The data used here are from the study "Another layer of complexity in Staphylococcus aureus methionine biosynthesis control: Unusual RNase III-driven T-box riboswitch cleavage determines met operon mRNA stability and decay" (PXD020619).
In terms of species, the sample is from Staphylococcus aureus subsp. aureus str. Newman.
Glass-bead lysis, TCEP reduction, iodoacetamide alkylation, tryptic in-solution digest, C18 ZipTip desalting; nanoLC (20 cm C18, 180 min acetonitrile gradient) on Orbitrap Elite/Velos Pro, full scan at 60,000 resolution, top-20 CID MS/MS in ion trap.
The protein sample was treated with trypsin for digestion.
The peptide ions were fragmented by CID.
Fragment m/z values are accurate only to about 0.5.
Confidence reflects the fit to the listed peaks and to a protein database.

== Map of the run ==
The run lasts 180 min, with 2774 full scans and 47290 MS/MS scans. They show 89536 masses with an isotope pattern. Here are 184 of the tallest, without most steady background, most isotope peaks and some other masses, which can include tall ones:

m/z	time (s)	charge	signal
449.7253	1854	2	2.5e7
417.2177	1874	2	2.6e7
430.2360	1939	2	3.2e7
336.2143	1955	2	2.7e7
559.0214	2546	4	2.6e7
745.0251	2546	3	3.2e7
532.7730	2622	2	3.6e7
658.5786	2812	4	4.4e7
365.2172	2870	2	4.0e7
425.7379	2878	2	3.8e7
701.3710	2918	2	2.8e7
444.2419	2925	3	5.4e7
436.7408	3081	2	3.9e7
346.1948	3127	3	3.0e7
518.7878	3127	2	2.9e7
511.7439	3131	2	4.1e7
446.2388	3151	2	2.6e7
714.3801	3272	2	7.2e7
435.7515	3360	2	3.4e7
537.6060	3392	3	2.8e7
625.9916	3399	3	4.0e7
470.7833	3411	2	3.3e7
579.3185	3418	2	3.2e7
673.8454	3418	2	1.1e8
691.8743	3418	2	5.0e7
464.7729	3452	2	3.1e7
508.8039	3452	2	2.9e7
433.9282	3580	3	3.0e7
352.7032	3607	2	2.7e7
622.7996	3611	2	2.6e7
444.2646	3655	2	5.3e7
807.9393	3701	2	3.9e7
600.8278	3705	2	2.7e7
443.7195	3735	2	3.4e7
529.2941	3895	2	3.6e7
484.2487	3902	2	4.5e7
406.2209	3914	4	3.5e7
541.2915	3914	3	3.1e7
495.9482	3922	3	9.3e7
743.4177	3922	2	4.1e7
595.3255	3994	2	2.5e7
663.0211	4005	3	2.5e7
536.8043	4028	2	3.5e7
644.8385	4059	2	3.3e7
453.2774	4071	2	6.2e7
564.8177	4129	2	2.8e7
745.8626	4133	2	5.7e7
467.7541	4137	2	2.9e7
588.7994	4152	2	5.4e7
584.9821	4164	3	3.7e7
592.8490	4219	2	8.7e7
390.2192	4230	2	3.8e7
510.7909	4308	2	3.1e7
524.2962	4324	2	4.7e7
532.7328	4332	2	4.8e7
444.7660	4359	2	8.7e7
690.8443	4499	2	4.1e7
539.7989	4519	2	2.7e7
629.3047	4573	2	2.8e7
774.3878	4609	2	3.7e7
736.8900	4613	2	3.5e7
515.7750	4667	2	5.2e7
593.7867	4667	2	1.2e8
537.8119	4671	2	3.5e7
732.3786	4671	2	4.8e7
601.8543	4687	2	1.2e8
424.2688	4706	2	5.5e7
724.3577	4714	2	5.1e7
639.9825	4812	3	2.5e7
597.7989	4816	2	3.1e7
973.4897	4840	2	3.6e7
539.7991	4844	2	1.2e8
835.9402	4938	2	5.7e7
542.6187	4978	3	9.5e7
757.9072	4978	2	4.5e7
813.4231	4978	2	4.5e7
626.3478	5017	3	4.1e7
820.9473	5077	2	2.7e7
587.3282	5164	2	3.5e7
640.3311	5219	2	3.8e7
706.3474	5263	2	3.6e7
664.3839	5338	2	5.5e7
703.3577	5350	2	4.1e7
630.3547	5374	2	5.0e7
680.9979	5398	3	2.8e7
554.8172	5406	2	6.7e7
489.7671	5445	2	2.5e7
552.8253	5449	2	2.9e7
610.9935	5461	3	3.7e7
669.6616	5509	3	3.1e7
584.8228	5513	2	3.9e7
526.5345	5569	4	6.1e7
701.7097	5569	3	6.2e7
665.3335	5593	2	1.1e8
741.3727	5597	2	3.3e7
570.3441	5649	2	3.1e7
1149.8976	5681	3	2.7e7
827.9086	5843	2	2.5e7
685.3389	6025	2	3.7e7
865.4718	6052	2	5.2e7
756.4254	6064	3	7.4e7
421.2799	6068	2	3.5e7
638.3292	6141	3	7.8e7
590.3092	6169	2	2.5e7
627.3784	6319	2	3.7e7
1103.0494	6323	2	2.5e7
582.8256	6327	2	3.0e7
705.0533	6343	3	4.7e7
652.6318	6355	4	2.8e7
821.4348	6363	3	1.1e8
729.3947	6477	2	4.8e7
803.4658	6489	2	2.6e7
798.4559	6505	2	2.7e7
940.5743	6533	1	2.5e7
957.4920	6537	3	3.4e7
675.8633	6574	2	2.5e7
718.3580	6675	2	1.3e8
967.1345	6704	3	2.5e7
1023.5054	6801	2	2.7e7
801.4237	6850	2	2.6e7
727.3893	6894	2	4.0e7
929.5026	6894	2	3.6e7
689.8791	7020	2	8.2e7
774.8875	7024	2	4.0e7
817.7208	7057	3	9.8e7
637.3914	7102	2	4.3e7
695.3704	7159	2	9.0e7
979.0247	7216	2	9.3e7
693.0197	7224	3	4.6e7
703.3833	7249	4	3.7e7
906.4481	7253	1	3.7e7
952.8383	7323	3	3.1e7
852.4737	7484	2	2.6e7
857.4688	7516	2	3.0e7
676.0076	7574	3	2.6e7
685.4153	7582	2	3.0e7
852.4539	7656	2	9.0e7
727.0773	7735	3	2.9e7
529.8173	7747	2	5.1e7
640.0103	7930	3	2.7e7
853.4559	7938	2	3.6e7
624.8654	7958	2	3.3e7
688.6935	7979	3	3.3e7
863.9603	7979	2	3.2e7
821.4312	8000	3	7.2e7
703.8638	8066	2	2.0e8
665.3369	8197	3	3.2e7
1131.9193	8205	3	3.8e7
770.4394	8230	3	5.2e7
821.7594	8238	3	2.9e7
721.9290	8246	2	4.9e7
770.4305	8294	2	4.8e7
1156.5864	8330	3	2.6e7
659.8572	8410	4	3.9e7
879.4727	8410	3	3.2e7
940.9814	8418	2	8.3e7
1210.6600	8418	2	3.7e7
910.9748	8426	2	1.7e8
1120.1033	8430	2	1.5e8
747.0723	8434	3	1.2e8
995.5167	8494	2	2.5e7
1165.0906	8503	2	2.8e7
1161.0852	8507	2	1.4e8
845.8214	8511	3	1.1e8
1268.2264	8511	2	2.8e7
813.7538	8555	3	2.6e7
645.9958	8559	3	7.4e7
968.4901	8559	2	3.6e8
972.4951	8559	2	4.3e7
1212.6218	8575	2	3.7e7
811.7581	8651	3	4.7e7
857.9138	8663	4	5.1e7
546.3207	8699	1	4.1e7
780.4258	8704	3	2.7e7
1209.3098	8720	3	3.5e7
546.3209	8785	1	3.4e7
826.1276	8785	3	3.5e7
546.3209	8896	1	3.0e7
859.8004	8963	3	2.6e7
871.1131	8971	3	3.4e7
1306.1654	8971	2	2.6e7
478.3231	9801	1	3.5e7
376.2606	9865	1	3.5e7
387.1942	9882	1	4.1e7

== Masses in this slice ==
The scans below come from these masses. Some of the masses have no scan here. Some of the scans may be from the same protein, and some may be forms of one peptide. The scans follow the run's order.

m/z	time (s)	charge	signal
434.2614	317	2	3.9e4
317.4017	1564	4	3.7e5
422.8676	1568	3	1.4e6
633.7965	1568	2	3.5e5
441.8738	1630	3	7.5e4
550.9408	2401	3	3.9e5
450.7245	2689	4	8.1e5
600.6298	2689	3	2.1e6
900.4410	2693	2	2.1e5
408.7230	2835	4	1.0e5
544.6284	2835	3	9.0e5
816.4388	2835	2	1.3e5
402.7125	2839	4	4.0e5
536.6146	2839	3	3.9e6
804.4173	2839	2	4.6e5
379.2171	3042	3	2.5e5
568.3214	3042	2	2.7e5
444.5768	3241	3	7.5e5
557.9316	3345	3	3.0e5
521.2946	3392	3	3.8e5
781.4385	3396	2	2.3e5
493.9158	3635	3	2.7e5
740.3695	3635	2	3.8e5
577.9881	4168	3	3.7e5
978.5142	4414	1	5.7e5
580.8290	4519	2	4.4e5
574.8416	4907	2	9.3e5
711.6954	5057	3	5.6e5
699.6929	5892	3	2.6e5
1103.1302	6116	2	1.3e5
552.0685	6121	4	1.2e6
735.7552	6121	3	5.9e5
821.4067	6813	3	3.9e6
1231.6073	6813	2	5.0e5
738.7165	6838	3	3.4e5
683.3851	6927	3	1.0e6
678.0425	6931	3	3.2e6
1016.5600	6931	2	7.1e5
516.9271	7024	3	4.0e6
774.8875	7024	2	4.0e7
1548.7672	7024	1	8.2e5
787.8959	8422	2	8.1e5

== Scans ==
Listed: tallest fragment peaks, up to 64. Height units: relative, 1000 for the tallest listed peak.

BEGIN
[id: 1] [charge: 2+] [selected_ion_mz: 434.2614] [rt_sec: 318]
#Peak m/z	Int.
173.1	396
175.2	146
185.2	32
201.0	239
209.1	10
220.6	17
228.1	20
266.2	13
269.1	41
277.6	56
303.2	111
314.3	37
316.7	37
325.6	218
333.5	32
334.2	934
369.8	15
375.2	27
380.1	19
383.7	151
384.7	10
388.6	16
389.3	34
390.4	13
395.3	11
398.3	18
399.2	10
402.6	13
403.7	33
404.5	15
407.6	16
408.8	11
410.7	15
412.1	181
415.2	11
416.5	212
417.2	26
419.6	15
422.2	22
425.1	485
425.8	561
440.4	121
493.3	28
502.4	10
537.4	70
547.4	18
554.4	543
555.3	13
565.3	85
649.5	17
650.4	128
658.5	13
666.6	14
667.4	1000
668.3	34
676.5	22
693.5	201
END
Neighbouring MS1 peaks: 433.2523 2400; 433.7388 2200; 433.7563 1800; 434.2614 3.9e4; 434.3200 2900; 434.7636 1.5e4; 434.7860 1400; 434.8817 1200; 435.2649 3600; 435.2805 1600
Explained peaks: {"y1+ +R": 175.2, "y2+ +K": 303.2, "y3+ +H": 440.4, "y4+ +N": 554.4, "y4++": 277.6, "y5+ +I": 667.4, "y5++": 334.2, "y6++ +V": 383.7, "b2+ +TV": 201.0, "b3+ +I": 314.3, "b5+ +NH": 565.3, "b6+ +K": 693.5, "y5-NH3+": 650.4, "b6-NH3+": 676.5, "a2+": 173.1, "precursor-H2O++": 425.1, "y4+ 13C": 555.3, "y5+ 13C": 668.3}
Best candidate: TVINHKR, confident
From: Uncharacterized protein (NWMN_0898, A0A0H3K791)

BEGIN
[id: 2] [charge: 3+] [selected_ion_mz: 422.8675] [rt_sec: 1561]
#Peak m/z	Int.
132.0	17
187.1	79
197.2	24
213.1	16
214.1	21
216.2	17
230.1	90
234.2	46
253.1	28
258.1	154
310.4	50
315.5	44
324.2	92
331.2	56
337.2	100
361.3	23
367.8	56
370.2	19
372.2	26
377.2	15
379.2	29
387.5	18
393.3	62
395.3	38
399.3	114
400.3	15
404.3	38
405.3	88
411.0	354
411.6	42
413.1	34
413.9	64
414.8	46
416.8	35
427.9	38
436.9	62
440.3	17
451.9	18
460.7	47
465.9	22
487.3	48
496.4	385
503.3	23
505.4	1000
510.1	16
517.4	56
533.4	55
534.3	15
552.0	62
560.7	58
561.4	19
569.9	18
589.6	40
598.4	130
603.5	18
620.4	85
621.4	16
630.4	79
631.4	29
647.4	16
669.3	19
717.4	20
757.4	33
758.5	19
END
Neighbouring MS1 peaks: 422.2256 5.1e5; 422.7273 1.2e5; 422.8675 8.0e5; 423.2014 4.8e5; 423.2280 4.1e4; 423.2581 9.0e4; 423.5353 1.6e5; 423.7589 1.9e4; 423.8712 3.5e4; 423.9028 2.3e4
Explained peaks: {"y2+ +SK": 234.2, "y5+ +DAI": 533.4, "y6+ +S": 620.4, "y7+ +H": 757.4, "y7++": 379.2, "y8++ +D": 436.9, "y9++ +H": 505.4, "y9+++": 337.2, "y10++ +W": 598.4, "y10+++": 399.3, "b2+ +AW": 258.1, "b3+ +H": 395.3, "b5++ +DH": 324.2, "b6++ +S": 367.8, "b8++ +DA": 460.7, "b9++ +I": 517.4, "y9-H2O++": 496.4, "a2+": 230.1, "y5+ 13C": 534.3, "y6+ 13C": 621.4, "y7+ 13C": 758.5}
Best candidate: AWHDHSDAISK, confident
From: Alkyl hydroperoxide reductase C (ahpC, P0A0B5)

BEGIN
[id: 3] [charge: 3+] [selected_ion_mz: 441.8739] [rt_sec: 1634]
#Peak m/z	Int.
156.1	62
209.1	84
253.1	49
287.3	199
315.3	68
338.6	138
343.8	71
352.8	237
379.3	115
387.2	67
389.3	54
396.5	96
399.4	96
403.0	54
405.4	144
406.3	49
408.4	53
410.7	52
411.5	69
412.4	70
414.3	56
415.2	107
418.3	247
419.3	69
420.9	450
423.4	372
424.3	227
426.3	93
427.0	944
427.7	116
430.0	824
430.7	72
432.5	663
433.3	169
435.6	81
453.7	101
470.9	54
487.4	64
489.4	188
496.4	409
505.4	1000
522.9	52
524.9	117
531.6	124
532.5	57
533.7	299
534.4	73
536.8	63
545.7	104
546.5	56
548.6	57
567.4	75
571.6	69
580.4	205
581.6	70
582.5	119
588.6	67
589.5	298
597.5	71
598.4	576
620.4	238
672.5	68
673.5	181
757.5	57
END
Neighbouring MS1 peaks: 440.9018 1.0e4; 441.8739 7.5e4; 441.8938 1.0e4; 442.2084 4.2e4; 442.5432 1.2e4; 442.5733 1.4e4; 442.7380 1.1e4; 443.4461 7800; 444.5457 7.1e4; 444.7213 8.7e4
Against scan 2, the neutral mass is about 57.02 Da heavier. Shared peaks include scan 2's y6+, y7+, y7++, y9++, y10++ and y10+++. Moved by the same mass, divided by the ion's charge: scan 2's b2+ to 315.3, b5++ to 352.8, b6++ to 396.5, b8++ to 489.4, b9++ to 545.7.
Explained peaks: {"y4+": 418.3, "y6+ +SD": 620.4, "y7+ +H": 757.5, "y7++": 379.3, "y9++ +HD": 505.4, "y10++ +W": 598.4, "y10+++": 399.4, "b2+ +(+57.02)-AW": 315.3, "b4+ +HD": 567.4, "b5++ +H": 352.8, "b6++ +S": 396.5, "b7++ +D": 453.7, "b8++ +A": 489.4, "b9++ +I": 545.7, "b10-H2O++": 580.4, "a2+": 287.3, "b10++ or y10-H2O++": 589.5, "y4+ 13C": 419.3}
Best candidate: (+57.02)-AWHDHSDAISK, tentative
From: Alkyl hydroperoxide reductase C (ahpC, P0A0B5), if the peptide is right

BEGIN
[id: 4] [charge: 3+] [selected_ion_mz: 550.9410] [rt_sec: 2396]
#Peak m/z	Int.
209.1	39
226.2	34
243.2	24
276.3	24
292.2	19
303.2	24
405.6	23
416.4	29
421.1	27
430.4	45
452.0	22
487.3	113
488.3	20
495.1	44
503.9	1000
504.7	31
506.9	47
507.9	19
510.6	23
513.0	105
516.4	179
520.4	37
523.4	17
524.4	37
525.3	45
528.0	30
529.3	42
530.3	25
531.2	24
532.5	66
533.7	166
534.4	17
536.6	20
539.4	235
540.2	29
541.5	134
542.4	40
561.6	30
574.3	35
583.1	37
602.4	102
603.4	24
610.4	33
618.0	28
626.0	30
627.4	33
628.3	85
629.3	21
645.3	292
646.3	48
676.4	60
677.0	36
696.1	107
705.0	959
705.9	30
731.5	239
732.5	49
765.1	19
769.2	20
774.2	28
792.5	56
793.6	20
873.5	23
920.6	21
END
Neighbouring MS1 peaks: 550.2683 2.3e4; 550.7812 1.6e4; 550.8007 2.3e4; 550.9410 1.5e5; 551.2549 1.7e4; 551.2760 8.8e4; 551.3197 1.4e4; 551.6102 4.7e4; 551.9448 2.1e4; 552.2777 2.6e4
Explained peaks: {"y2+ +QR": 303.2, "y3+ +I": 416.4, "y4+ +A": 487.3, "y5+ +D": 602.4, "y6+ +E": 731.5, "y7++ +K": 430.4, "y8++ +F": 503.9, "y10++ +ED": 626.0, "y11++ +T": 676.4, "y12++ +G": 705.0, "y13+++ +K": 513.0, "b2+ +NK": 243.2, "b6+": 645.3, "b7+ +F": 792.5, "b8+ +K": 920.6, "b9++ +E": 525.3, "y12-H2O++": 696.1, "b2-NH3+": 226.2, "b6-NH3+": 628.3, "b9-H2O++": 516.4, "y4+ 13C": 488.3, "y5+ 13C": 603.4, "b6-NH3+ 13C": 629.3, "b6+ 13C": 646.3, "y6+ 13C": 732.5, "b7+ 13C": 793.6}
Best candidate: NKGTEDFKEDAIQR, confident
From: Allophanate hydrolase subunit 2 (NWMN_0686, A0A0H3KF20)

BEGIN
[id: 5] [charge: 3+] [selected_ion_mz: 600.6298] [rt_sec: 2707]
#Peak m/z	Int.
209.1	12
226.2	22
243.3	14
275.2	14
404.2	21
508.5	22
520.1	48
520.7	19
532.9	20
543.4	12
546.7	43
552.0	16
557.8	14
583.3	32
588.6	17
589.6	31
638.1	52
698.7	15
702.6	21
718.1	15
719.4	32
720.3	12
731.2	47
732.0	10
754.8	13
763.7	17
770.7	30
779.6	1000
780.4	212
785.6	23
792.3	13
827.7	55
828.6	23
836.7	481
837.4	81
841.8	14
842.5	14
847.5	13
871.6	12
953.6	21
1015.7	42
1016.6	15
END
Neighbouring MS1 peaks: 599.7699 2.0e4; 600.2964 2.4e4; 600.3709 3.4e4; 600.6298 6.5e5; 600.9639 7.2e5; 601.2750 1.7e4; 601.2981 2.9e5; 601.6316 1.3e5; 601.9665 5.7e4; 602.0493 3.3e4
Explained peaks: {"y4+": 404.2, "y6+ +WE": 719.4, "y9+ +PAK": 1015.7, "y11++ +VC(+57.02)": 638.1, "y13++ +GE": 731.2, "y14++ +P": 779.6, "y14+++": 520.1, "y15++ +N": 836.7, "b7+": 785.6, "b9+ +PA": 953.6, "b2-NH3+": 226.2, "y6+ 13C": 720.3, "y9+ 13C": 1016.6}
Best candidate: KNPGEVC(+57.02)PAKWEEGAK, confident
From: Alkyl hydroperoxide reductase C (ahpC, P0A0B5)

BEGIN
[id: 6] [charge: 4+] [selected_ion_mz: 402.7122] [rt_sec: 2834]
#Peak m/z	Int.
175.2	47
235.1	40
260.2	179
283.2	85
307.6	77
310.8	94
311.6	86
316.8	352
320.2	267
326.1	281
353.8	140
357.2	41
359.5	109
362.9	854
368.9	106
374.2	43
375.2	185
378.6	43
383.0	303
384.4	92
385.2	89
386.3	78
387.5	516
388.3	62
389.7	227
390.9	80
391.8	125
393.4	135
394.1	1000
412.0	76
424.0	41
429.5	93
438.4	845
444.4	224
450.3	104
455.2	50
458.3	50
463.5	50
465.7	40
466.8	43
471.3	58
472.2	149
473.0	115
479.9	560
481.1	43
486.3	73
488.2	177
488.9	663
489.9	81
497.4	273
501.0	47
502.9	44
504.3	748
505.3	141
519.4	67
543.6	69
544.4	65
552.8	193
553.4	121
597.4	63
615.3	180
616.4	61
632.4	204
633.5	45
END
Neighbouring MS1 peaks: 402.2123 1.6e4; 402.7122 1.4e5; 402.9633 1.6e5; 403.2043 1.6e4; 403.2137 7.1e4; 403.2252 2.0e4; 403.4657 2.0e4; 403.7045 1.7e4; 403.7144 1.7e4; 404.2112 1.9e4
Explained peaks: {"y2+ +LK": 260.2, "y3+ +D": 375.2, "y4+ +E": 504.3, "y5+ +Q": 632.4, "y5++": 316.8, "b4+": 519.4, "b7++ +KEV": 438.4, "b8++ +T": 488.9, "b9++ +Q": 552.8, "y3-H2O+": 357.2, "y5-NH3+": 615.3, "b8-H2O++": 479.9, "y4+ 13C": 505.3, "y5-NH3+ 13C": 616.4, "y5+ 13C": 633.5}
Best candidate: KDQFKEVTQEDLK, confident
From: Alkyl hydroperoxide reductase C (ahpC, P0A0B5)

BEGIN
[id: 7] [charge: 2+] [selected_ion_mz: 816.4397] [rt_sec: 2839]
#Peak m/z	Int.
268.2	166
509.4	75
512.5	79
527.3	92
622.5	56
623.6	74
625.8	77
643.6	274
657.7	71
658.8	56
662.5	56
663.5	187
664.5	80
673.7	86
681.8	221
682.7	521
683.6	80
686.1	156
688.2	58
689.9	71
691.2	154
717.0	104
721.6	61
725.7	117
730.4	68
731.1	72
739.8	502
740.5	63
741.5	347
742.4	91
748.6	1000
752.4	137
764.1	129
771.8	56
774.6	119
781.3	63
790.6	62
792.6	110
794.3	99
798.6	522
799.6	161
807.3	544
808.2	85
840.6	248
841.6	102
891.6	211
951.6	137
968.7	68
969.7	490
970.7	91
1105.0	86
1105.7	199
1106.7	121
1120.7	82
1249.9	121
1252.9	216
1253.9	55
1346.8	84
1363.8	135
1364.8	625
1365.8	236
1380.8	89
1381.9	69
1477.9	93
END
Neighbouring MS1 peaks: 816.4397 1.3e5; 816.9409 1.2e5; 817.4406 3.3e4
Explained peaks: {"y4+": 512.5, "y6+ +TQ": 741.5, "y7+ +V": 840.6, "y8+ +E": 969.7, "y9+ +K(+8.01)": 1105.7, "y10+ +F": 1252.9, "y11+ +Q": 1380.8, "y11++": 691.2, "y12++ +D": 748.6, "b4+": 527.3, "b5+ +K(+8.01)": 663.5, "b6+ +E": 792.6, "b7+ +V": 891.6, "b9+ +TQ": 1120.7, "b10+ +E": 1249.9, "b11+ +D": 1364.8, "b12+ +L": 1477.9, "y5-H2O+": 622.5, "y8-H2O+": 951.6, "y11-NH3+": 1363.8, "b4-H2O+": 509.4, "b6-H2O+": 774.6, "b11-H2O+": 1346.8, "b12++ or y12-H2O++": 739.8, "precursor-H2O++": 807.3, "b5+ 13C": 664.5, "y6+ 13C": 742.4, "y7+ 13C": 841.6, "y8+ 13C": 970.7, "y9+ 13C": 1106.7, "y10+ 13C": 1253.9, "b11+ 13C": 1365.8, "y11+ 13C": 1381.9}
Best candidate: K(+8.01)DQFK(+8.01)EVTQEDLK(+8.01), confident
From: Alkyl hydroperoxide reductase C (ahpC, P0A0B5)

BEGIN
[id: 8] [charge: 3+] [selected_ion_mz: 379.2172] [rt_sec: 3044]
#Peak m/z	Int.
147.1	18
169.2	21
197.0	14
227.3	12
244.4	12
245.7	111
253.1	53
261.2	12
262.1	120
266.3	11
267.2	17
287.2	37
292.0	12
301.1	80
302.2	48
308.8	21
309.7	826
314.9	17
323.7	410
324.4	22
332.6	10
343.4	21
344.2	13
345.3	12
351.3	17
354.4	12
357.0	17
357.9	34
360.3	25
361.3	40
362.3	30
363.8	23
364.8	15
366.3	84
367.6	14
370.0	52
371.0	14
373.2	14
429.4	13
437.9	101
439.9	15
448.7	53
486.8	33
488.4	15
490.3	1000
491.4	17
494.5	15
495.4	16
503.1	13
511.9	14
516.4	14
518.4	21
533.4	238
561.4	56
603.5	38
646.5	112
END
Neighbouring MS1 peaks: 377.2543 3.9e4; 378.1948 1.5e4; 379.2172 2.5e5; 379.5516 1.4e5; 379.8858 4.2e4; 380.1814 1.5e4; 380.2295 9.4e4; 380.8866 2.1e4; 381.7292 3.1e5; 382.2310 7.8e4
Explained peaks: {"y2+ +DK": 262.1, "y4+ +LD": 490.3, "y4++": 245.7, "y5+ +I": 603.5, "b4+": 533.4, "b5+ +I": 646.5, "b5++": 323.7, "b7++ +LD": 437.9, "y3-NH3+": 360.3, "y4+ 13C": 491.4}
Best candidate: YKQLILDDK, confident
From: UPF0355 protein SAV0387 (SAV0387, Q99WJ2)

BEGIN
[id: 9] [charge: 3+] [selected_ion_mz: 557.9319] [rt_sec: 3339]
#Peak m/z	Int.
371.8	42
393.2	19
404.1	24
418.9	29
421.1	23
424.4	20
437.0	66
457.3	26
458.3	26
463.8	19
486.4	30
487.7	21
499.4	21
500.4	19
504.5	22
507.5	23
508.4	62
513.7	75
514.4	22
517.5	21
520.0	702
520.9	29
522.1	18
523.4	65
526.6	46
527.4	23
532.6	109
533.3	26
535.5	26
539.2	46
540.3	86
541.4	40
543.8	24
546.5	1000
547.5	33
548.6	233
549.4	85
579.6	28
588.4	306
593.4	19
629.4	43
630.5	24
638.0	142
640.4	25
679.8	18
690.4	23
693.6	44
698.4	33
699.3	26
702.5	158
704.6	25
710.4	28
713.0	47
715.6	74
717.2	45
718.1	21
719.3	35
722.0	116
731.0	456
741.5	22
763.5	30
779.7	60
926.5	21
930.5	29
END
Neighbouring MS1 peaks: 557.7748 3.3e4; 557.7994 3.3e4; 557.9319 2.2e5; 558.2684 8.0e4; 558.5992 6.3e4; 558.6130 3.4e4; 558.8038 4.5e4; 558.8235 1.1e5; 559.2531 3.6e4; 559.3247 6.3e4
Compared with scan 5, this peptide measures about 128.09 Da lighter. Shared peaks include that scan's y6+, y11++, y13++ and y14+++.
Explained peaks: {"y5+": 533.3, "y6+ +W": 719.3, "y10++": 588.4, "y11++ +V": 638.0, "y12++ +E": 702.5, "y13++ +G": 731.0, "y14+++ +P": 520.0, "y13-H2O++": 722.0}
Best candidate: NPGEVC(+57.02)PAKWEEGAK, confident
From: Alkyl hydroperoxide reductase C (ahpC, P0A0B5)

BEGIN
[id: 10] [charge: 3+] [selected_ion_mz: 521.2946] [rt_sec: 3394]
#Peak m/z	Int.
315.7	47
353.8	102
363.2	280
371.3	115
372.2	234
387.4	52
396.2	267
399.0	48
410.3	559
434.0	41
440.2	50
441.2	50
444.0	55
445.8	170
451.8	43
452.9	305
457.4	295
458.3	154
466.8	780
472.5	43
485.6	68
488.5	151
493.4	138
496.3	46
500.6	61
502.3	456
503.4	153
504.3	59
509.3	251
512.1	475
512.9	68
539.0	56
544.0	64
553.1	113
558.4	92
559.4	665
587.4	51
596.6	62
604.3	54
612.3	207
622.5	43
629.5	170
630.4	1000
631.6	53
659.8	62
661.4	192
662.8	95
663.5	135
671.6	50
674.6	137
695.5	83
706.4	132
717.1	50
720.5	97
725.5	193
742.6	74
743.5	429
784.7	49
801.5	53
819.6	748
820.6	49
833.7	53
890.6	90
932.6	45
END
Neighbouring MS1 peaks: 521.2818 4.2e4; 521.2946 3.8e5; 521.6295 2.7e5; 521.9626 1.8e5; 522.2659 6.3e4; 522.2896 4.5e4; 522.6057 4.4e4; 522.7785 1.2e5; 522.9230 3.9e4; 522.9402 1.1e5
Explained peaks: {"y3+ +SEK(+8.01)": 371.3, "y4+ +S": 458.3, "y5+ +T": 559.4, "y6+ +A": 630.4, "y6++": 315.7, "y7+ +I": 743.5, "y7++": 372.2, "y13++": 674.6, "b6+": 663.5, "b7+ +G": 720.5, "b8+ +V": 819.6, "b8++": 410.3, "b9+ +I": 932.6, "b9++": 466.8, "b10++ +A": 502.3, "b11++ +T": 553.1, "b8-H2O+": 801.5, "b10-H2O++": 493.4, "b14-H2O++": 695.5, "y6+ 13C": 631.6, "b8+ 13C": 820.6}
Best candidate: ITHLPTGVIATSSEK(+8.01), confident
From: Peptide chain release factor 1 (prfA, A6QIW2)

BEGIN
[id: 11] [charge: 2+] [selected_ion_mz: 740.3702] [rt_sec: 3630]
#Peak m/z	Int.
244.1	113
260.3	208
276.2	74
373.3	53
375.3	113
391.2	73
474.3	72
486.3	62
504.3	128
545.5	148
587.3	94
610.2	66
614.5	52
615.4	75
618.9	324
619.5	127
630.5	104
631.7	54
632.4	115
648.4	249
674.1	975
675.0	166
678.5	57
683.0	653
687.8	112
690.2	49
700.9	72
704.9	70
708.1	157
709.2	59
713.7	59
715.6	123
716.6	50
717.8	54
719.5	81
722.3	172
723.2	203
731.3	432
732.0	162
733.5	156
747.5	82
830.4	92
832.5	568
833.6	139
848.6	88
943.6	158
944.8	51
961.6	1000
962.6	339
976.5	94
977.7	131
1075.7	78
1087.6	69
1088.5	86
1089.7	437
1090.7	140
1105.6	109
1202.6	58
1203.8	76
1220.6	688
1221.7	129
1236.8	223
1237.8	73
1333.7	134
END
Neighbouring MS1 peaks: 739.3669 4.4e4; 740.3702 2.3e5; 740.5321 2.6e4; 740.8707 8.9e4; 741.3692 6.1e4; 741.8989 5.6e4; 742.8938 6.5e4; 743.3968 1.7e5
Compared with scan 6, this peptide measures about 128.09 Da lighter. Recurring here: that scan's y2+, y3+, y4+ and y5+. Moved by the same mass: scan 6's b4+ to 391.2 (b3+ here).
Explained peaks: {"y2+ +LK": 260.3, "y3+ +D": 375.3, "y4+ +E": 504.3, "y5+ +Q": 632.4, "y6+ +T": 733.5, "y7+ +V": 832.5, "y8+ +E": 961.6, "y9+ +K": 1089.7, "y9++": 545.5, "y10+ +F": 1236.8, "y10++": 618.9, "y11++ +Q": 683.0, "b2+ +DQ": 244.1, "b3+ +F": 391.2, "b5+ +KE": 648.4, "b6+ +V": 747.5, "b7+ +T": 848.6, "b8+ +Q": 976.5, "b9+ +E": 1105.6, "b10+ +D": 1220.6, "b11+ +L": 1333.7, "y4-H2O+": 486.3, "y5-H2O+": 614.5, "y5-NH3+": 615.4, "y8-H2O+": 943.6, "y11-H2O++": 674.1, "b3-H2O+": 373.3, "b5-H2O+": 630.5, "b7-H2O+": 830.4, "b9-H2O+": 1087.6, "b9-NH3+": 1088.5, "b10-H2O+": 1202.6, "a6+": 719.5, "precursor-H2O++": 731.3, "y7+ 13C": 833.6, "y8-H2O+ 13C": 944.8, "y8+ 13C": 962.6, "y9+ 13C": 1090.7, "b10+ 13C": 1221.7, "y10+ 13C": 1237.8}
Best candidate: DQFKEVTQEDLK, confident
From: Alkyl hydroperoxide reductase C (ahpC, P0A0B5)

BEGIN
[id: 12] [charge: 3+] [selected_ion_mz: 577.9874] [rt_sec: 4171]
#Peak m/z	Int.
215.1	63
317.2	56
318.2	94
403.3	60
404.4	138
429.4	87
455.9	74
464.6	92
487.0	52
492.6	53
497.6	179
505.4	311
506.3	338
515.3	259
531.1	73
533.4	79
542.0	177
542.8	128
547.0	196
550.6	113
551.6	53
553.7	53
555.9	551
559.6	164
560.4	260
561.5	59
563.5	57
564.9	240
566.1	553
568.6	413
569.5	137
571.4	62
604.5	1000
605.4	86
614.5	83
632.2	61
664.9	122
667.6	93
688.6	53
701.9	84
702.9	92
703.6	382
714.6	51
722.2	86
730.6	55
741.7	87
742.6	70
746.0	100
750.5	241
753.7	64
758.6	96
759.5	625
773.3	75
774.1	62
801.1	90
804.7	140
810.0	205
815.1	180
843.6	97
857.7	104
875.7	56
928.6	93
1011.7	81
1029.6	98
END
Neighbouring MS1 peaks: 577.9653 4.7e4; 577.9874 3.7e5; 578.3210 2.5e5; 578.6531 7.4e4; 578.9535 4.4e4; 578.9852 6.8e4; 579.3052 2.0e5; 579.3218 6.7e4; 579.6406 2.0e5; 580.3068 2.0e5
Explained peaks: {"y3+ +VAK": 317.2, "y4+ +S": 404.4, "y5+ +T": 505.4, "y6+ +V": 604.5, "y7+ +V": 703.6, "y8+ +T": 804.7, "y9+ +A": 875.7, "y14++": 701.9, "y15++ +D": 759.5, "y16++ +T": 810.0, "b2+ +LT": 215.1, "b9+": 928.6, "b10+ +T": 1029.6, "b10++": 515.3, "b11++ +V": 564.9, "b12++ +V": 614.5, "b13++ +T": 664.9, "y10-H2O++": 487.0, "y15-H2O++": 750.5, "y16-H2O++": 801.1, "b9-H2O++": 455.9, "b11-H2O++": 555.9, "a7+": 714.6, "b8++ or y9-H2O++": 429.4, "b8+ or y9-H2O+": 857.7, "y6+ 13C": 605.4}
Best candidate: LTDNKGLDATVVTSVAK, confident
From: Alcohol dehydrogenase (adh, Q99W07)

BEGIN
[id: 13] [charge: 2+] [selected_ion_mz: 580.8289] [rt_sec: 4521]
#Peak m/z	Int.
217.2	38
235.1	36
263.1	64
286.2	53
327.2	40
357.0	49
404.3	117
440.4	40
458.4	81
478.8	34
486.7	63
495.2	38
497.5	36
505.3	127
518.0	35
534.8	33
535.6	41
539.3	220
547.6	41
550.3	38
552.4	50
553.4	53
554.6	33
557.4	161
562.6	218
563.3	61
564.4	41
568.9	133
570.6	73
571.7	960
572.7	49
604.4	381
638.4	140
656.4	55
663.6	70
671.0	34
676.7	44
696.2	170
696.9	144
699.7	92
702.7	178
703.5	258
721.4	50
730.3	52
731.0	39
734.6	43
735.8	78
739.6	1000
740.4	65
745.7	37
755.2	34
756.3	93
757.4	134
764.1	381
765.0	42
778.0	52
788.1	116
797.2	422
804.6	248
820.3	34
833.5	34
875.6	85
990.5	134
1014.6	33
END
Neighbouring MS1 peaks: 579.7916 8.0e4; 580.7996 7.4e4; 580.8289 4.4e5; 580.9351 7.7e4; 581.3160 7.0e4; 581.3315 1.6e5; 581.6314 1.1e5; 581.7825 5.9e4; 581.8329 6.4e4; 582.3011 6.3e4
Compared with scan 12, this peptide measures about 571.30 Da lighter. Recurring here: scan 12's y4+, y5+, y6+, y7+, y8+ and y9+. Shifted by that mass: scan 12's b10+ to 458.4 (b5+ here).
Explained peaks: {"y4+": 404.3, "y5+ +T": 505.3, "y6+ +V": 604.4, "y7+ +V": 703.5, "y8+ +T": 804.6, "y9+ +A": 875.6, "y10+ +D": 990.5, "y11++ +L": 552.4, "b3+ +GLD": 286.2, "b5+ +AT": 458.4, "b6+ +V": 557.4, "b7+ +V": 656.4, "b8+ +T": 757.4, "b11+ +SVA": 1014.6, "b5-H2O+": 440.4, "b6-H2O+": 539.3, "b7-H2O+": 638.4, "precursor-H2O++": 571.7}
Best candidate: GLDATVVTSVAK, confident
From: Alcohol dehydrogenase (adh, Q99W07)

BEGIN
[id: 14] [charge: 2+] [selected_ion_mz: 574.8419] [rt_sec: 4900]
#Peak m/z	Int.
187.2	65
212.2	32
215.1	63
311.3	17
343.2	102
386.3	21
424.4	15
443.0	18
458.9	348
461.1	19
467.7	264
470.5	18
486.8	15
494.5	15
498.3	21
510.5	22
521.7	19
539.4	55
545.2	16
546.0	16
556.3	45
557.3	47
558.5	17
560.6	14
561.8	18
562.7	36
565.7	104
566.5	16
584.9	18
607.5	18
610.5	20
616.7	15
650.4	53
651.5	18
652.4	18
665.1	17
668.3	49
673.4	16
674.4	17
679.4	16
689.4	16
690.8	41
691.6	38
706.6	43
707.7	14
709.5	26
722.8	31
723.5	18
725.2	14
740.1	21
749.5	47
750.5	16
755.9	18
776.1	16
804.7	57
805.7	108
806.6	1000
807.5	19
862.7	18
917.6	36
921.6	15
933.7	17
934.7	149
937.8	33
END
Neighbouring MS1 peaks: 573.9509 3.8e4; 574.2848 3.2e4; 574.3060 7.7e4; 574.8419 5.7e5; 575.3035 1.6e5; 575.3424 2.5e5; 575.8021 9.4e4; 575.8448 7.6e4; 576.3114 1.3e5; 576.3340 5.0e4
Explained peaks: {"y2+ +GK(+8.01)": 212.2, "y5+ +DLV": 539.4, "y7+ +GL": 709.5, "y8+ +P": 806.6, "y9+ +Q": 934.7, "y9++": 467.7, "b3+ +TLQ": 343.2, "b6+ +PGL": 610.5, "b9+ +DLV": 937.8, "y7-H2O+": 691.6, "y9-NH3+": 917.6, "y9-H2O++": 458.9, "a2+": 187.2, "precursor-H2O++": 565.7, "y8+ 13C": 807.5}
Best candidate: TLQPGLDLVGK(+8.01), confident
From: Alkyl hydroperoxide reductase C (ahpC, P0A0B5)

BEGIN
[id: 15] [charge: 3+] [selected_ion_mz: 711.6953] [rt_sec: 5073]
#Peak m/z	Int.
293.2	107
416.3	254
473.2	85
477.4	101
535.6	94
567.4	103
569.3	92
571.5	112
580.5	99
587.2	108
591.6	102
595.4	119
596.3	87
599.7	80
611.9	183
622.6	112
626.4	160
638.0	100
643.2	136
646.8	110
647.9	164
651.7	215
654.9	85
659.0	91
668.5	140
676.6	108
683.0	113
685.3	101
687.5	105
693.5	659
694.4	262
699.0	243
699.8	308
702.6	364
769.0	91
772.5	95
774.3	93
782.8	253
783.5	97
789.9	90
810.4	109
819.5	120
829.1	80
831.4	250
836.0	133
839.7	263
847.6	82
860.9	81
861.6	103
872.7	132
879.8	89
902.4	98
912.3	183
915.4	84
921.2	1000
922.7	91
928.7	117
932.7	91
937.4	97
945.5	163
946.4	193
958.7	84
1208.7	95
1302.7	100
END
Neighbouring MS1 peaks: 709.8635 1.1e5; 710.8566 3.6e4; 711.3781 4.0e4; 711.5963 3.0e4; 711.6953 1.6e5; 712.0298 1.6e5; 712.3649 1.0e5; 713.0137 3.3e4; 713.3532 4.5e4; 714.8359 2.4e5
Explained peaks: {"y4+": 477.4, "y8+": 831.4, "y8++": 416.3, "y9+ +N": 945.5, "y9++": 473.2, "y12++ +HVI": 647.9, "y15++ +NGV": 782.8, "y16++ +I": 839.7, "y17++ +Y": 921.2, "b2+ +YE": 293.2, "b4+ +YI": 569.3, "b11+": 1302.7, "b14++ +PGS": 772.5, "b15++ +I": 829.1, "b16++ +S": 872.7}
Best candidate: YEYINGVHVINPGSISQSR, confident
From: Phosphoesterase (NWMN_1065, A0A0H3K885)

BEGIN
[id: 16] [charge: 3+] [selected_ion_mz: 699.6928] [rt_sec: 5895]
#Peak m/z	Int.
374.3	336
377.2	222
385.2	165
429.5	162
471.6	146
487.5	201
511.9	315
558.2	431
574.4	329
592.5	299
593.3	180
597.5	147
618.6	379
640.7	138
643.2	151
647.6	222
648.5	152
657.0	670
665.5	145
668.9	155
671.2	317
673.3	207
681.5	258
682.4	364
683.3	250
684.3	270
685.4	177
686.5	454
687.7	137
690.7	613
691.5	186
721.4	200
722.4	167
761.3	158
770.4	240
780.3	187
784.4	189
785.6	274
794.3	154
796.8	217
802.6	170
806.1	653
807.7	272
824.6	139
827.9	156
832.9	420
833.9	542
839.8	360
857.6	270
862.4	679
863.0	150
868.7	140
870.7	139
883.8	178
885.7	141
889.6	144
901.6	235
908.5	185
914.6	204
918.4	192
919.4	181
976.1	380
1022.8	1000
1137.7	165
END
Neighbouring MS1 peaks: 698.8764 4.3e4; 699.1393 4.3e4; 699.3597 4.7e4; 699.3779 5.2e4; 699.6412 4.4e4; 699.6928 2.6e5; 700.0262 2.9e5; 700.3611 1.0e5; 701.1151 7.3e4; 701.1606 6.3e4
Explained peaks: {"y3+ +NLK": 374.3, "y4+ +L": 487.5, "y5+ +A": 558.2, "y6+ +Q": 686.5, "y7+ +V": 785.6, "y8+ +E": 914.6, "y17+++": 671.2, "b10++": 592.5, "b11++ +E": 657.0, "b13++ +VQ": 770.4, "b14++ +A": 806.1, "b15++ +L": 862.4, "b17++ +NL": 976.1, "y6+ 13C": 687.7}
Best candidate: SC(+57.02)LNHIESLEEVQALNLK, confident
From: Tyrosine-protein phosphatase (D7S40_06110, A0A641A8Q6)

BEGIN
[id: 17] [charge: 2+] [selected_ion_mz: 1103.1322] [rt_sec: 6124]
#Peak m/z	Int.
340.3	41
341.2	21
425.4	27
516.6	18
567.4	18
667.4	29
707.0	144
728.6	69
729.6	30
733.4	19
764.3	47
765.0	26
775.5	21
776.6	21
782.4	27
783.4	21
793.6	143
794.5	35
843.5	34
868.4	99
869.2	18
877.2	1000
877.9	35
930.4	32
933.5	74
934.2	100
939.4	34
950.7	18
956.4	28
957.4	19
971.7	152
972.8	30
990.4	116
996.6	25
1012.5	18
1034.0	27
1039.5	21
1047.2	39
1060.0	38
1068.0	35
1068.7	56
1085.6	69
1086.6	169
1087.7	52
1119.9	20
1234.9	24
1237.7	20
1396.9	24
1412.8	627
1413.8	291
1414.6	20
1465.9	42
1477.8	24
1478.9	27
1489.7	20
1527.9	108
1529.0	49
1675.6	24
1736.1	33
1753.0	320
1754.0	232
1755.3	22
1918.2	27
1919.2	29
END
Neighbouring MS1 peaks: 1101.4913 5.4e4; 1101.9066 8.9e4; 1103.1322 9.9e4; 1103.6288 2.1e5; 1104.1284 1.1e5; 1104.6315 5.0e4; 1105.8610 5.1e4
Explained peaks: {"y6+": 728.6, "y7+ +D": 843.5, "y8+ +K": 971.7, "y9+ +D": 1086.6, "y12+ +PND": 1412.8, "y12++": 707.0, "y13+ +D": 1527.9, "y15+ +PK": 1753.0, "y15++": 877.2, "y16++ +I": 933.5, "y17++ +L": 990.4, "b3+ +ILL": 340.3, "b7+": 793.6, "b10+ +PND": 1119.9, "b11+ +D": 1234.9, "b13+ +KD": 1477.8, "b17+": 1918.2, "y9-H2O+": 1068.7, "y15-NH3+": 1736.1, "y15-H2O++": 868.4, "b7-H2O+": 775.5, "a4+": 425.4, "y6+ 13C": 729.6, "b7+ 13C": 794.5, "y8+ 13C": 972.8, "y9+ 13C": 1087.7, "y12+ 13C": 1413.8, "b13+ 13C": 1478.9, "y13+ 13C": 1529.0, "y15+ 13C": 1754.0, "b17+ 13C": 1919.2}
Best candidate: ILLIPKDPNDDKDVIVEIR, confident
From: Peptide chain release factor 1 (prfA, A6QIW2)

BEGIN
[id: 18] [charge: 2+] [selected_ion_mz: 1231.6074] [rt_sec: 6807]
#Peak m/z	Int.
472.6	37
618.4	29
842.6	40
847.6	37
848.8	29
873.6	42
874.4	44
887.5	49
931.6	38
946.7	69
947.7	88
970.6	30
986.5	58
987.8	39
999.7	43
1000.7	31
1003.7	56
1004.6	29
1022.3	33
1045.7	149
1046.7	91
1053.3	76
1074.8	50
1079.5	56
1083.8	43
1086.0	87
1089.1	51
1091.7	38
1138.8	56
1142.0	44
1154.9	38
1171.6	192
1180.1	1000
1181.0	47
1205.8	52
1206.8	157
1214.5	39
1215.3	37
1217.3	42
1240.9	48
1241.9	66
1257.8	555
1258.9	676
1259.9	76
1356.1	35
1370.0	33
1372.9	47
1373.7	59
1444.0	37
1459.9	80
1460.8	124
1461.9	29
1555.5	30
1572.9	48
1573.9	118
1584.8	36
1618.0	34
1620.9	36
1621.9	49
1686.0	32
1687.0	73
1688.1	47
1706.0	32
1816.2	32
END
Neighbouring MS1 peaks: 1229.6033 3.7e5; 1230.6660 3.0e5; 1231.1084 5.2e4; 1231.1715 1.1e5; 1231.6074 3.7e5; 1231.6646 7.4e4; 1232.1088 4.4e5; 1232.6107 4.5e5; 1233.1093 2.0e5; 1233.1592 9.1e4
Explained peaks: {"y5+": 618.4, "y7+ +ND": 847.6, "y8+ +V": 946.7, "y9+ +V": 1045.7, "y11+ +PD": 1257.8, "y12+ +D": 1372.9, "y13+ +S": 1459.9, "y14+ +L": 1572.9, "y15+ +L": 1686.0, "y19++": 1086.0, "b8+": 1003.7, "b10+ +SD": 1205.8, "b7-NH3+": 873.6, "b8+ 13C": 1004.6, "y9+ 13C": 1046.7}
Best candidate: YEQLNELLSDPDVVNDSDKLR, confident
From: Peptide chain release factor 1 (prfA, A6QIW2)

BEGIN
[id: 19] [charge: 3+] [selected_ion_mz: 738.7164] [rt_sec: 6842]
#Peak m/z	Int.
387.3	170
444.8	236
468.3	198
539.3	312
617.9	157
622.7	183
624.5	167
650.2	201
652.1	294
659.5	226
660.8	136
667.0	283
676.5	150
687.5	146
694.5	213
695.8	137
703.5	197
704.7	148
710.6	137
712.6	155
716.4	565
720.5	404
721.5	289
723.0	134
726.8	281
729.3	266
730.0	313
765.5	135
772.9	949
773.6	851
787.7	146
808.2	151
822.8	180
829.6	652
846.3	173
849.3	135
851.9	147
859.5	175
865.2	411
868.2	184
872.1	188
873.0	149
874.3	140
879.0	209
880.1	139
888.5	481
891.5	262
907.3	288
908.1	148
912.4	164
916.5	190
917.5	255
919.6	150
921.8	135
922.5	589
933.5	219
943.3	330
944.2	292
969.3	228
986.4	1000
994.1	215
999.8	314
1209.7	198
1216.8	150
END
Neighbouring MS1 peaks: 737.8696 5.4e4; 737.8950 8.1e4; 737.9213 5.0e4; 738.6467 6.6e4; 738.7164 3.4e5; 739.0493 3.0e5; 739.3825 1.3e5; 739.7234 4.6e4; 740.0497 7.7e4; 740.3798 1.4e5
Explained peaks: {"y6+": 676.5, "y7+ +P": 773.6, "y7++": 387.3, "y8+ +D": 888.5, "y8++": 444.8, "y12++": 659.5, "y13++ +N": 716.4, "y14++ +I": 772.9, "y15++ +I": 829.6, "y16++ +A": 865.2, "y17++ +D": 922.5, "y19++ +GA": 986.4, "b18++": 919.6, "b19++ +V": 969.3, "b5-H2O+": 468.3, "b8-H2O+": 765.5}
Best candidate: ELGADAIINSKDVDPVAEVMK, confident
From: Alcohol dehydrogenase (adh, Q99W07)

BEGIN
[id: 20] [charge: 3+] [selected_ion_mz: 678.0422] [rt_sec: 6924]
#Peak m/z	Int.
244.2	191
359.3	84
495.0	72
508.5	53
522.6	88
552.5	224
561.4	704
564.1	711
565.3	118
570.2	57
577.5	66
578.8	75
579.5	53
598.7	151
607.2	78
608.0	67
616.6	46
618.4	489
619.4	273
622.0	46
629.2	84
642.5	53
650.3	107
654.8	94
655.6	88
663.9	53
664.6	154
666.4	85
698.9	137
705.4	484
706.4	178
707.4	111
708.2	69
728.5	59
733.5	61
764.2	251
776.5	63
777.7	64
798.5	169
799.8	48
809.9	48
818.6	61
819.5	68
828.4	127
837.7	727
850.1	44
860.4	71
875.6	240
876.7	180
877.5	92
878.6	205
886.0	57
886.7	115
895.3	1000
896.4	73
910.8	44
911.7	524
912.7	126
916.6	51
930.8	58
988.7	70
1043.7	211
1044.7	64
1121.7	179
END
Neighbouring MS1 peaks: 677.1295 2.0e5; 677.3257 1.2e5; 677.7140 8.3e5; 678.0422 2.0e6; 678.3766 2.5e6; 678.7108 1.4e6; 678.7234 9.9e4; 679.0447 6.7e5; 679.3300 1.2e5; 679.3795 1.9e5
Explained peaks: {"y2+ +PK": 244.2, "y3+ +D": 359.3, "y5+ +AF": 577.5, "y6+ +Q": 705.4, "y7+ +A": 776.5, "y8+ +T": 877.5, "y10+ +PF": 1121.7, "y10++": 561.4, "y16++": 916.6, "b7+": 798.5, "b8+ +L": 911.7, "b11++ +PFT": 629.2, "b12++ +A": 664.6, "b13++ +Q": 728.5, "b14++ +A": 764.2, "b15++ +F": 837.7, "b16++ +D": 895.3, "y10-H2O++": 552.5, "b12-H2O++": 655.6, "b16-H2O++": 886.0, "y6+ 13C": 706.4, "b8+ 13C": 912.7}
Best candidate: SLINKEILPFTAQAFDPK, confident
From: Alkyl hydroperoxide reductase C (ahpC, P0A0B5)

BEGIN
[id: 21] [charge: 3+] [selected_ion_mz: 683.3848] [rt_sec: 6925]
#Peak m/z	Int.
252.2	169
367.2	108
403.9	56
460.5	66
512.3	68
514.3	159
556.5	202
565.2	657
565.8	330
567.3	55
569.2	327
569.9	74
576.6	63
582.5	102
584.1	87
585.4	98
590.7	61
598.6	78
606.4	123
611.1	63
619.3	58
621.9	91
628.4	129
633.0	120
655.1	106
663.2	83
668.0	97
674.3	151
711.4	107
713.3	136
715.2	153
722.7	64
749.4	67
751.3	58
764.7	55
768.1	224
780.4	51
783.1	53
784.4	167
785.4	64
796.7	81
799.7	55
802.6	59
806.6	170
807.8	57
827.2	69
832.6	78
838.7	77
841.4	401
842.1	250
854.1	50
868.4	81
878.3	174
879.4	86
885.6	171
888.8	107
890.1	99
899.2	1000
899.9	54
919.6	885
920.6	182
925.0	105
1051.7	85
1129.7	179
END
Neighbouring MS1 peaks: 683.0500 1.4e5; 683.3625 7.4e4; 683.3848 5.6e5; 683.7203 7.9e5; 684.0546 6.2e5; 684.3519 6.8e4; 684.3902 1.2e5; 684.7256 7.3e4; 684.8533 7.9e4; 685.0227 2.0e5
Explained peaks: {"y2+ +PK(+8.01)": 252.2, "y3+ +D": 367.2, "y4+ +F": 514.3, "y5+ +A": 585.4, "y6+ +Q": 713.3, "y7+ +A": 784.4, "y10+ +PFT": 1129.7, "y10++": 565.2, "y11++ +L": 621.9, "y16++": 925.0, "b7+": 806.6, "b7++": 403.9, "b8+ +L": 919.6, "b8++": 460.5, "b10++ +PF": 582.5, "b11++ +T": 633.0, "b14++ +AQA": 768.1, "b15++ +F": 841.4, "b16++ +D": 899.2, "y5-H2O+": 567.3, "b15-H2O++": 832.6, "b16-H2O++": 890.1, "y8-NH3+ or y15++": 868.4, "y7+ 13C": 785.4, "b8+ 13C": 920.6}
Best candidate: SLINK(+8.01)EILPFTAQAFDPK(+8.01), confident
From: Alkyl hydroperoxide reductase C (ahpC, P0A0B5)

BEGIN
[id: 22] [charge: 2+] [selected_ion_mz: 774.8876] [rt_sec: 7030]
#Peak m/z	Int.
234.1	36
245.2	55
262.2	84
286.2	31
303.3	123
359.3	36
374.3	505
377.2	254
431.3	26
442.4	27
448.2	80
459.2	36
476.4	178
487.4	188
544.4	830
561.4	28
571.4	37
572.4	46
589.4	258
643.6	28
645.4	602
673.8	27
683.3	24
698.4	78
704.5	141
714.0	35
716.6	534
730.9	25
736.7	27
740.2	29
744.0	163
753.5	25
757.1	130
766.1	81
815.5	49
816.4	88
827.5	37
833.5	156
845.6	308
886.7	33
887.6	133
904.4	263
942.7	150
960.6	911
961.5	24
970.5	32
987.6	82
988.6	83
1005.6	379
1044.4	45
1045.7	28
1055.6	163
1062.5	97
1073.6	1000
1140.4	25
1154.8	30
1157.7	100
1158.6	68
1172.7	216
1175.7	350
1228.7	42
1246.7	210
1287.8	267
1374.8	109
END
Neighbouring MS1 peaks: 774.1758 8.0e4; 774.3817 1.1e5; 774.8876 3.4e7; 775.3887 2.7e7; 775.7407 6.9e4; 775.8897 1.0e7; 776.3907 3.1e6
Explained peaks: {"y2+ +QR": 303.3, "y3+ +A": 374.3, "y4+ +L": 487.4, "y5+ +G": 544.4, "y6+ +T": 645.4, "y7+ +A": 716.6, "y8+ +E": 845.6, "y9+ +D": 960.6, "y10+ +L": 1073.6, "y11+ +V": 1172.7, "y12+ +D": 1287.8, "b2+ +NF": 262.2, "b3+ +D": 377.2, "b4+ +V": 476.4, "b5+ +L": 589.4, "b6+ +D": 704.5, "b7+ +E": 833.5, "b8+ +A": 904.4, "b9+ +T": 1005.6, "b10+ +G": 1062.5, "b11+ +L": 1175.7, "b12+ +A": 1246.7, "b13+ +Q": 1374.8, "y2-NH3+": 286.2, "y7-H2O+": 698.4, "y8-H2O+": 827.5, "y10-H2O+": 1055.6, "y11-H2O+": 1154.8, "b2-NH3+": 245.2, "b3-H2O+": 359.3, "b4-NH3+": 459.2, "b5-H2O+": 571.4, "b5-NH3+": 572.4, "b7-H2O+": 815.5, "b7-NH3+": 816.4, "b8-NH3+": 887.6, "b9-H2O+": 987.6, "b9-NH3+": 988.6, "b10-H2O+": 1044.4, "b11-H2O+": 1157.7, "b12-H2O+": 1228.7, "a2+": 234.1, "a5+": 561.4, "precursor-H2O++": 766.1, "y9+ 13C": 961.5}
Best candidate: NFDVLDEATGLAQR, confident
From: Alkyl hydroperoxide reductase C (ahpC, P0A0B5)

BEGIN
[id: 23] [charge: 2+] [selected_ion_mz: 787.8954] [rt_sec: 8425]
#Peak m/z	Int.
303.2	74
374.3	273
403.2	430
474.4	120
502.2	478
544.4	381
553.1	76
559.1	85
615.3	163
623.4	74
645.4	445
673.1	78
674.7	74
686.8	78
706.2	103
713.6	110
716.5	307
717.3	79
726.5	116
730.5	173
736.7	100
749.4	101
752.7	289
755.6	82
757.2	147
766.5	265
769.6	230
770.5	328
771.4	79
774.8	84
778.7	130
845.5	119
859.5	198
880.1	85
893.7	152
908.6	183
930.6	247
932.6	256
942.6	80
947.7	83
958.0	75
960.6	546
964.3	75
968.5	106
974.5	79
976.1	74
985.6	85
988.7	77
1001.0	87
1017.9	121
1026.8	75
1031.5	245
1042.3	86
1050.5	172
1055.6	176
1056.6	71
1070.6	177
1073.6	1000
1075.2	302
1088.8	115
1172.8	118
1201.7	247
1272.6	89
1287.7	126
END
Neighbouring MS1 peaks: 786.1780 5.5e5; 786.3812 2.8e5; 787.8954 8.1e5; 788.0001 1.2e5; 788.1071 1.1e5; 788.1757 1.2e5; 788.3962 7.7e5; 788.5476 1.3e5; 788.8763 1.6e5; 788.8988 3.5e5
Against scan 22, this peptide measures about 26.02 Da heavier. Shared peaks include that scan's y5+, y6+, y7+, y8+, y9+, y10+, y11+ and y12+. Moved by the same mass: scan 22's b3+ to 403.2, b4+ to 502.2, b5+ to 615.3, b6+ to 730.5, b7+ to 859.5.
Explained peaks: {"y2+ +QR": 303.2, "y3+ +A": 374.3, "y5+ +GL": 544.4, "y6+ +T": 645.4, "y7+ +A": 716.5, "y8+ +E": 845.5, "y9+ +D": 960.6, "y10+ +L": 1073.6, "y11+ +V": 1172.8, "y12+ +D": 1287.7, "b3+ +(+26.02)-NFD": 403.2, "b4+ +V": 502.2, "b5+ +L": 615.3, "b6+ +D": 730.5, "b7+ +E": 859.5, "b8+ +A": 930.6, "b9+ +T": 1031.5, "b11+ +GL": 1201.7, "b12+ +A": 1272.6, "y10-H2O+": 1055.6, "b10-H2O+": 1070.6, "y7+ 13C": 717.3}
Best candidate: (+26.02)-NFDVLDEATGLAQR, fairly confident
From: Alkyl hydroperoxide reductase C (ahpC, P0A0B5)

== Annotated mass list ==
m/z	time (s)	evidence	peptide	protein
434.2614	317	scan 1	TVINHKR	Uncharacterized protein (A0A0H3K791)
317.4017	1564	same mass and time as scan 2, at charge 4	AWHDHSDAISK	ahpC
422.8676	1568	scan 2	AWHDHSDAISK	ahpC
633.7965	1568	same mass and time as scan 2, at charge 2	AWHDHSDAISK	ahpC
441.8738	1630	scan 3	(+57.02)-AWHDHSDAISK (uncertain)	ahpC, if the peptide is right
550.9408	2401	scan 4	NKGTEDFKEDAIQR	Allophanate hydrolase subunit 2 (A0A0H3KF20)
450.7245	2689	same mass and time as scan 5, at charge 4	KNPGEVC(+57.02)PAKWEEGAK	ahpC
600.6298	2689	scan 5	KNPGEVC(+57.02)PAKWEEGAK	ahpC
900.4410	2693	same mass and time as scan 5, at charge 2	KNPGEVC(+57.02)PAKWEEGAK	ahpC
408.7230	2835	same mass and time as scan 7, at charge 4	K(+8.01)DQFK(+8.01)EVTQEDLK(+8.01)	ahpC
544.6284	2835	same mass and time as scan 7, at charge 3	K(+8.01)DQFK(+8.01)EVTQEDLK(+8.01)	ahpC
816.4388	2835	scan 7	K(+8.01)DQFK(+8.01)EVTQEDLK(+8.01)	ahpC
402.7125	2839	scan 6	KDQFKEVTQEDLK	ahpC
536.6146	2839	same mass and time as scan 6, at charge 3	KDQFKEVTQEDLK	ahpC
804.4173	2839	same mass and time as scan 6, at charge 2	KDQFKEVTQEDLK	ahpC
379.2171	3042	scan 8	YKQLILDDK	SAV0387
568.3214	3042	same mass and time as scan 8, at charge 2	YKQLILDDK	SAV0387
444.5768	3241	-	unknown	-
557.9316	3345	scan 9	NPGEVC(+57.02)PAKWEEGAK	ahpC
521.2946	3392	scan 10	ITHLPTGVIATSSEK(+8.01)	prfA
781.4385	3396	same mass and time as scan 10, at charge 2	ITHLPTGVIATSSEK(+8.01)	prfA
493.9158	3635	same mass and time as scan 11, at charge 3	DQFKEVTQEDLK	ahpC
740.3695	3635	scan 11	DQFKEVTQEDLK	ahpC
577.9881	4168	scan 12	LTDNKGLDATVVTSVAK	adh
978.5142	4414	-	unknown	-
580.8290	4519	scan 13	GLDATVVTSVAK	adh
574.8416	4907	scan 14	TLQPGLDLVGK(+8.01)	ahpC
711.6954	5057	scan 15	YEYINGVHVINPGSISQSR	Phosphoesterase (A0A0H3K885)
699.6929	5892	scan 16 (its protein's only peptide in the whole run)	SC(+57.02)LNHIESLEEVQALNLK	Tyrosine-protein phosphatase (A0A641A8Q6) (rests on one peptide)
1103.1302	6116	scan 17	ILLIPKDPNDDKDVIVEIR	prfA
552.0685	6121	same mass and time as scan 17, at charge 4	ILLIPKDPNDDKDVIVEIR	prfA
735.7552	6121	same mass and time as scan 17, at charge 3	ILLIPKDPNDDKDVIVEIR	prfA
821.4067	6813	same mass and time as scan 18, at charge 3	YEQLNELLSDPDVVNDSDKLR	prfA
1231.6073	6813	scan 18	YEQLNELLSDPDVVNDSDKLR	prfA
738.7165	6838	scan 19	ELGADAIINSKDVDPVAEVMK	adh
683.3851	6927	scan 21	SLINK(+8.01)EILPFTAQAFDPK(+8.01)	ahpC
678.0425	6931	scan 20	SLINKEILPFTAQAFDPK	ahpC
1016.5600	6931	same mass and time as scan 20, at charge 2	SLINKEILPFTAQAFDPK	ahpC
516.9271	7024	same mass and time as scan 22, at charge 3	NFDVLDEATGLAQR	ahpC
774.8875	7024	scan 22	NFDVLDEATGLAQR	ahpC
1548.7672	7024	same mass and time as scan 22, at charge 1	NFDVLDEATGLAQR	ahpC
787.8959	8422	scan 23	(+26.02)-NFDVLDEATGLAQR	ahpC

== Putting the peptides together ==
- Scans 2, 5, 6, 7, 9, 11, 14, 20, 21, 22 and 23: 8 peptides of Alkyl hydroperoxide reductase C (ahpC, P0A0B5). These scans cover residues 2-32, 83-93, 109-122 and 162-188 of its 189 residues. Scan 3 may belong here too.
- Scans 10, 17 and 18: 3 peptides of Peptide chain release factor 1 (prfA, A6QIW2). These scans cover residues 12-32, 97-115 and 244-258 of its 358 residues.
- Scans 12, 13 and 19: 3 peptides of Alcohol dehydrogenase (adh, Q99W07). These scans cover residues 204-241 of its 336 residues.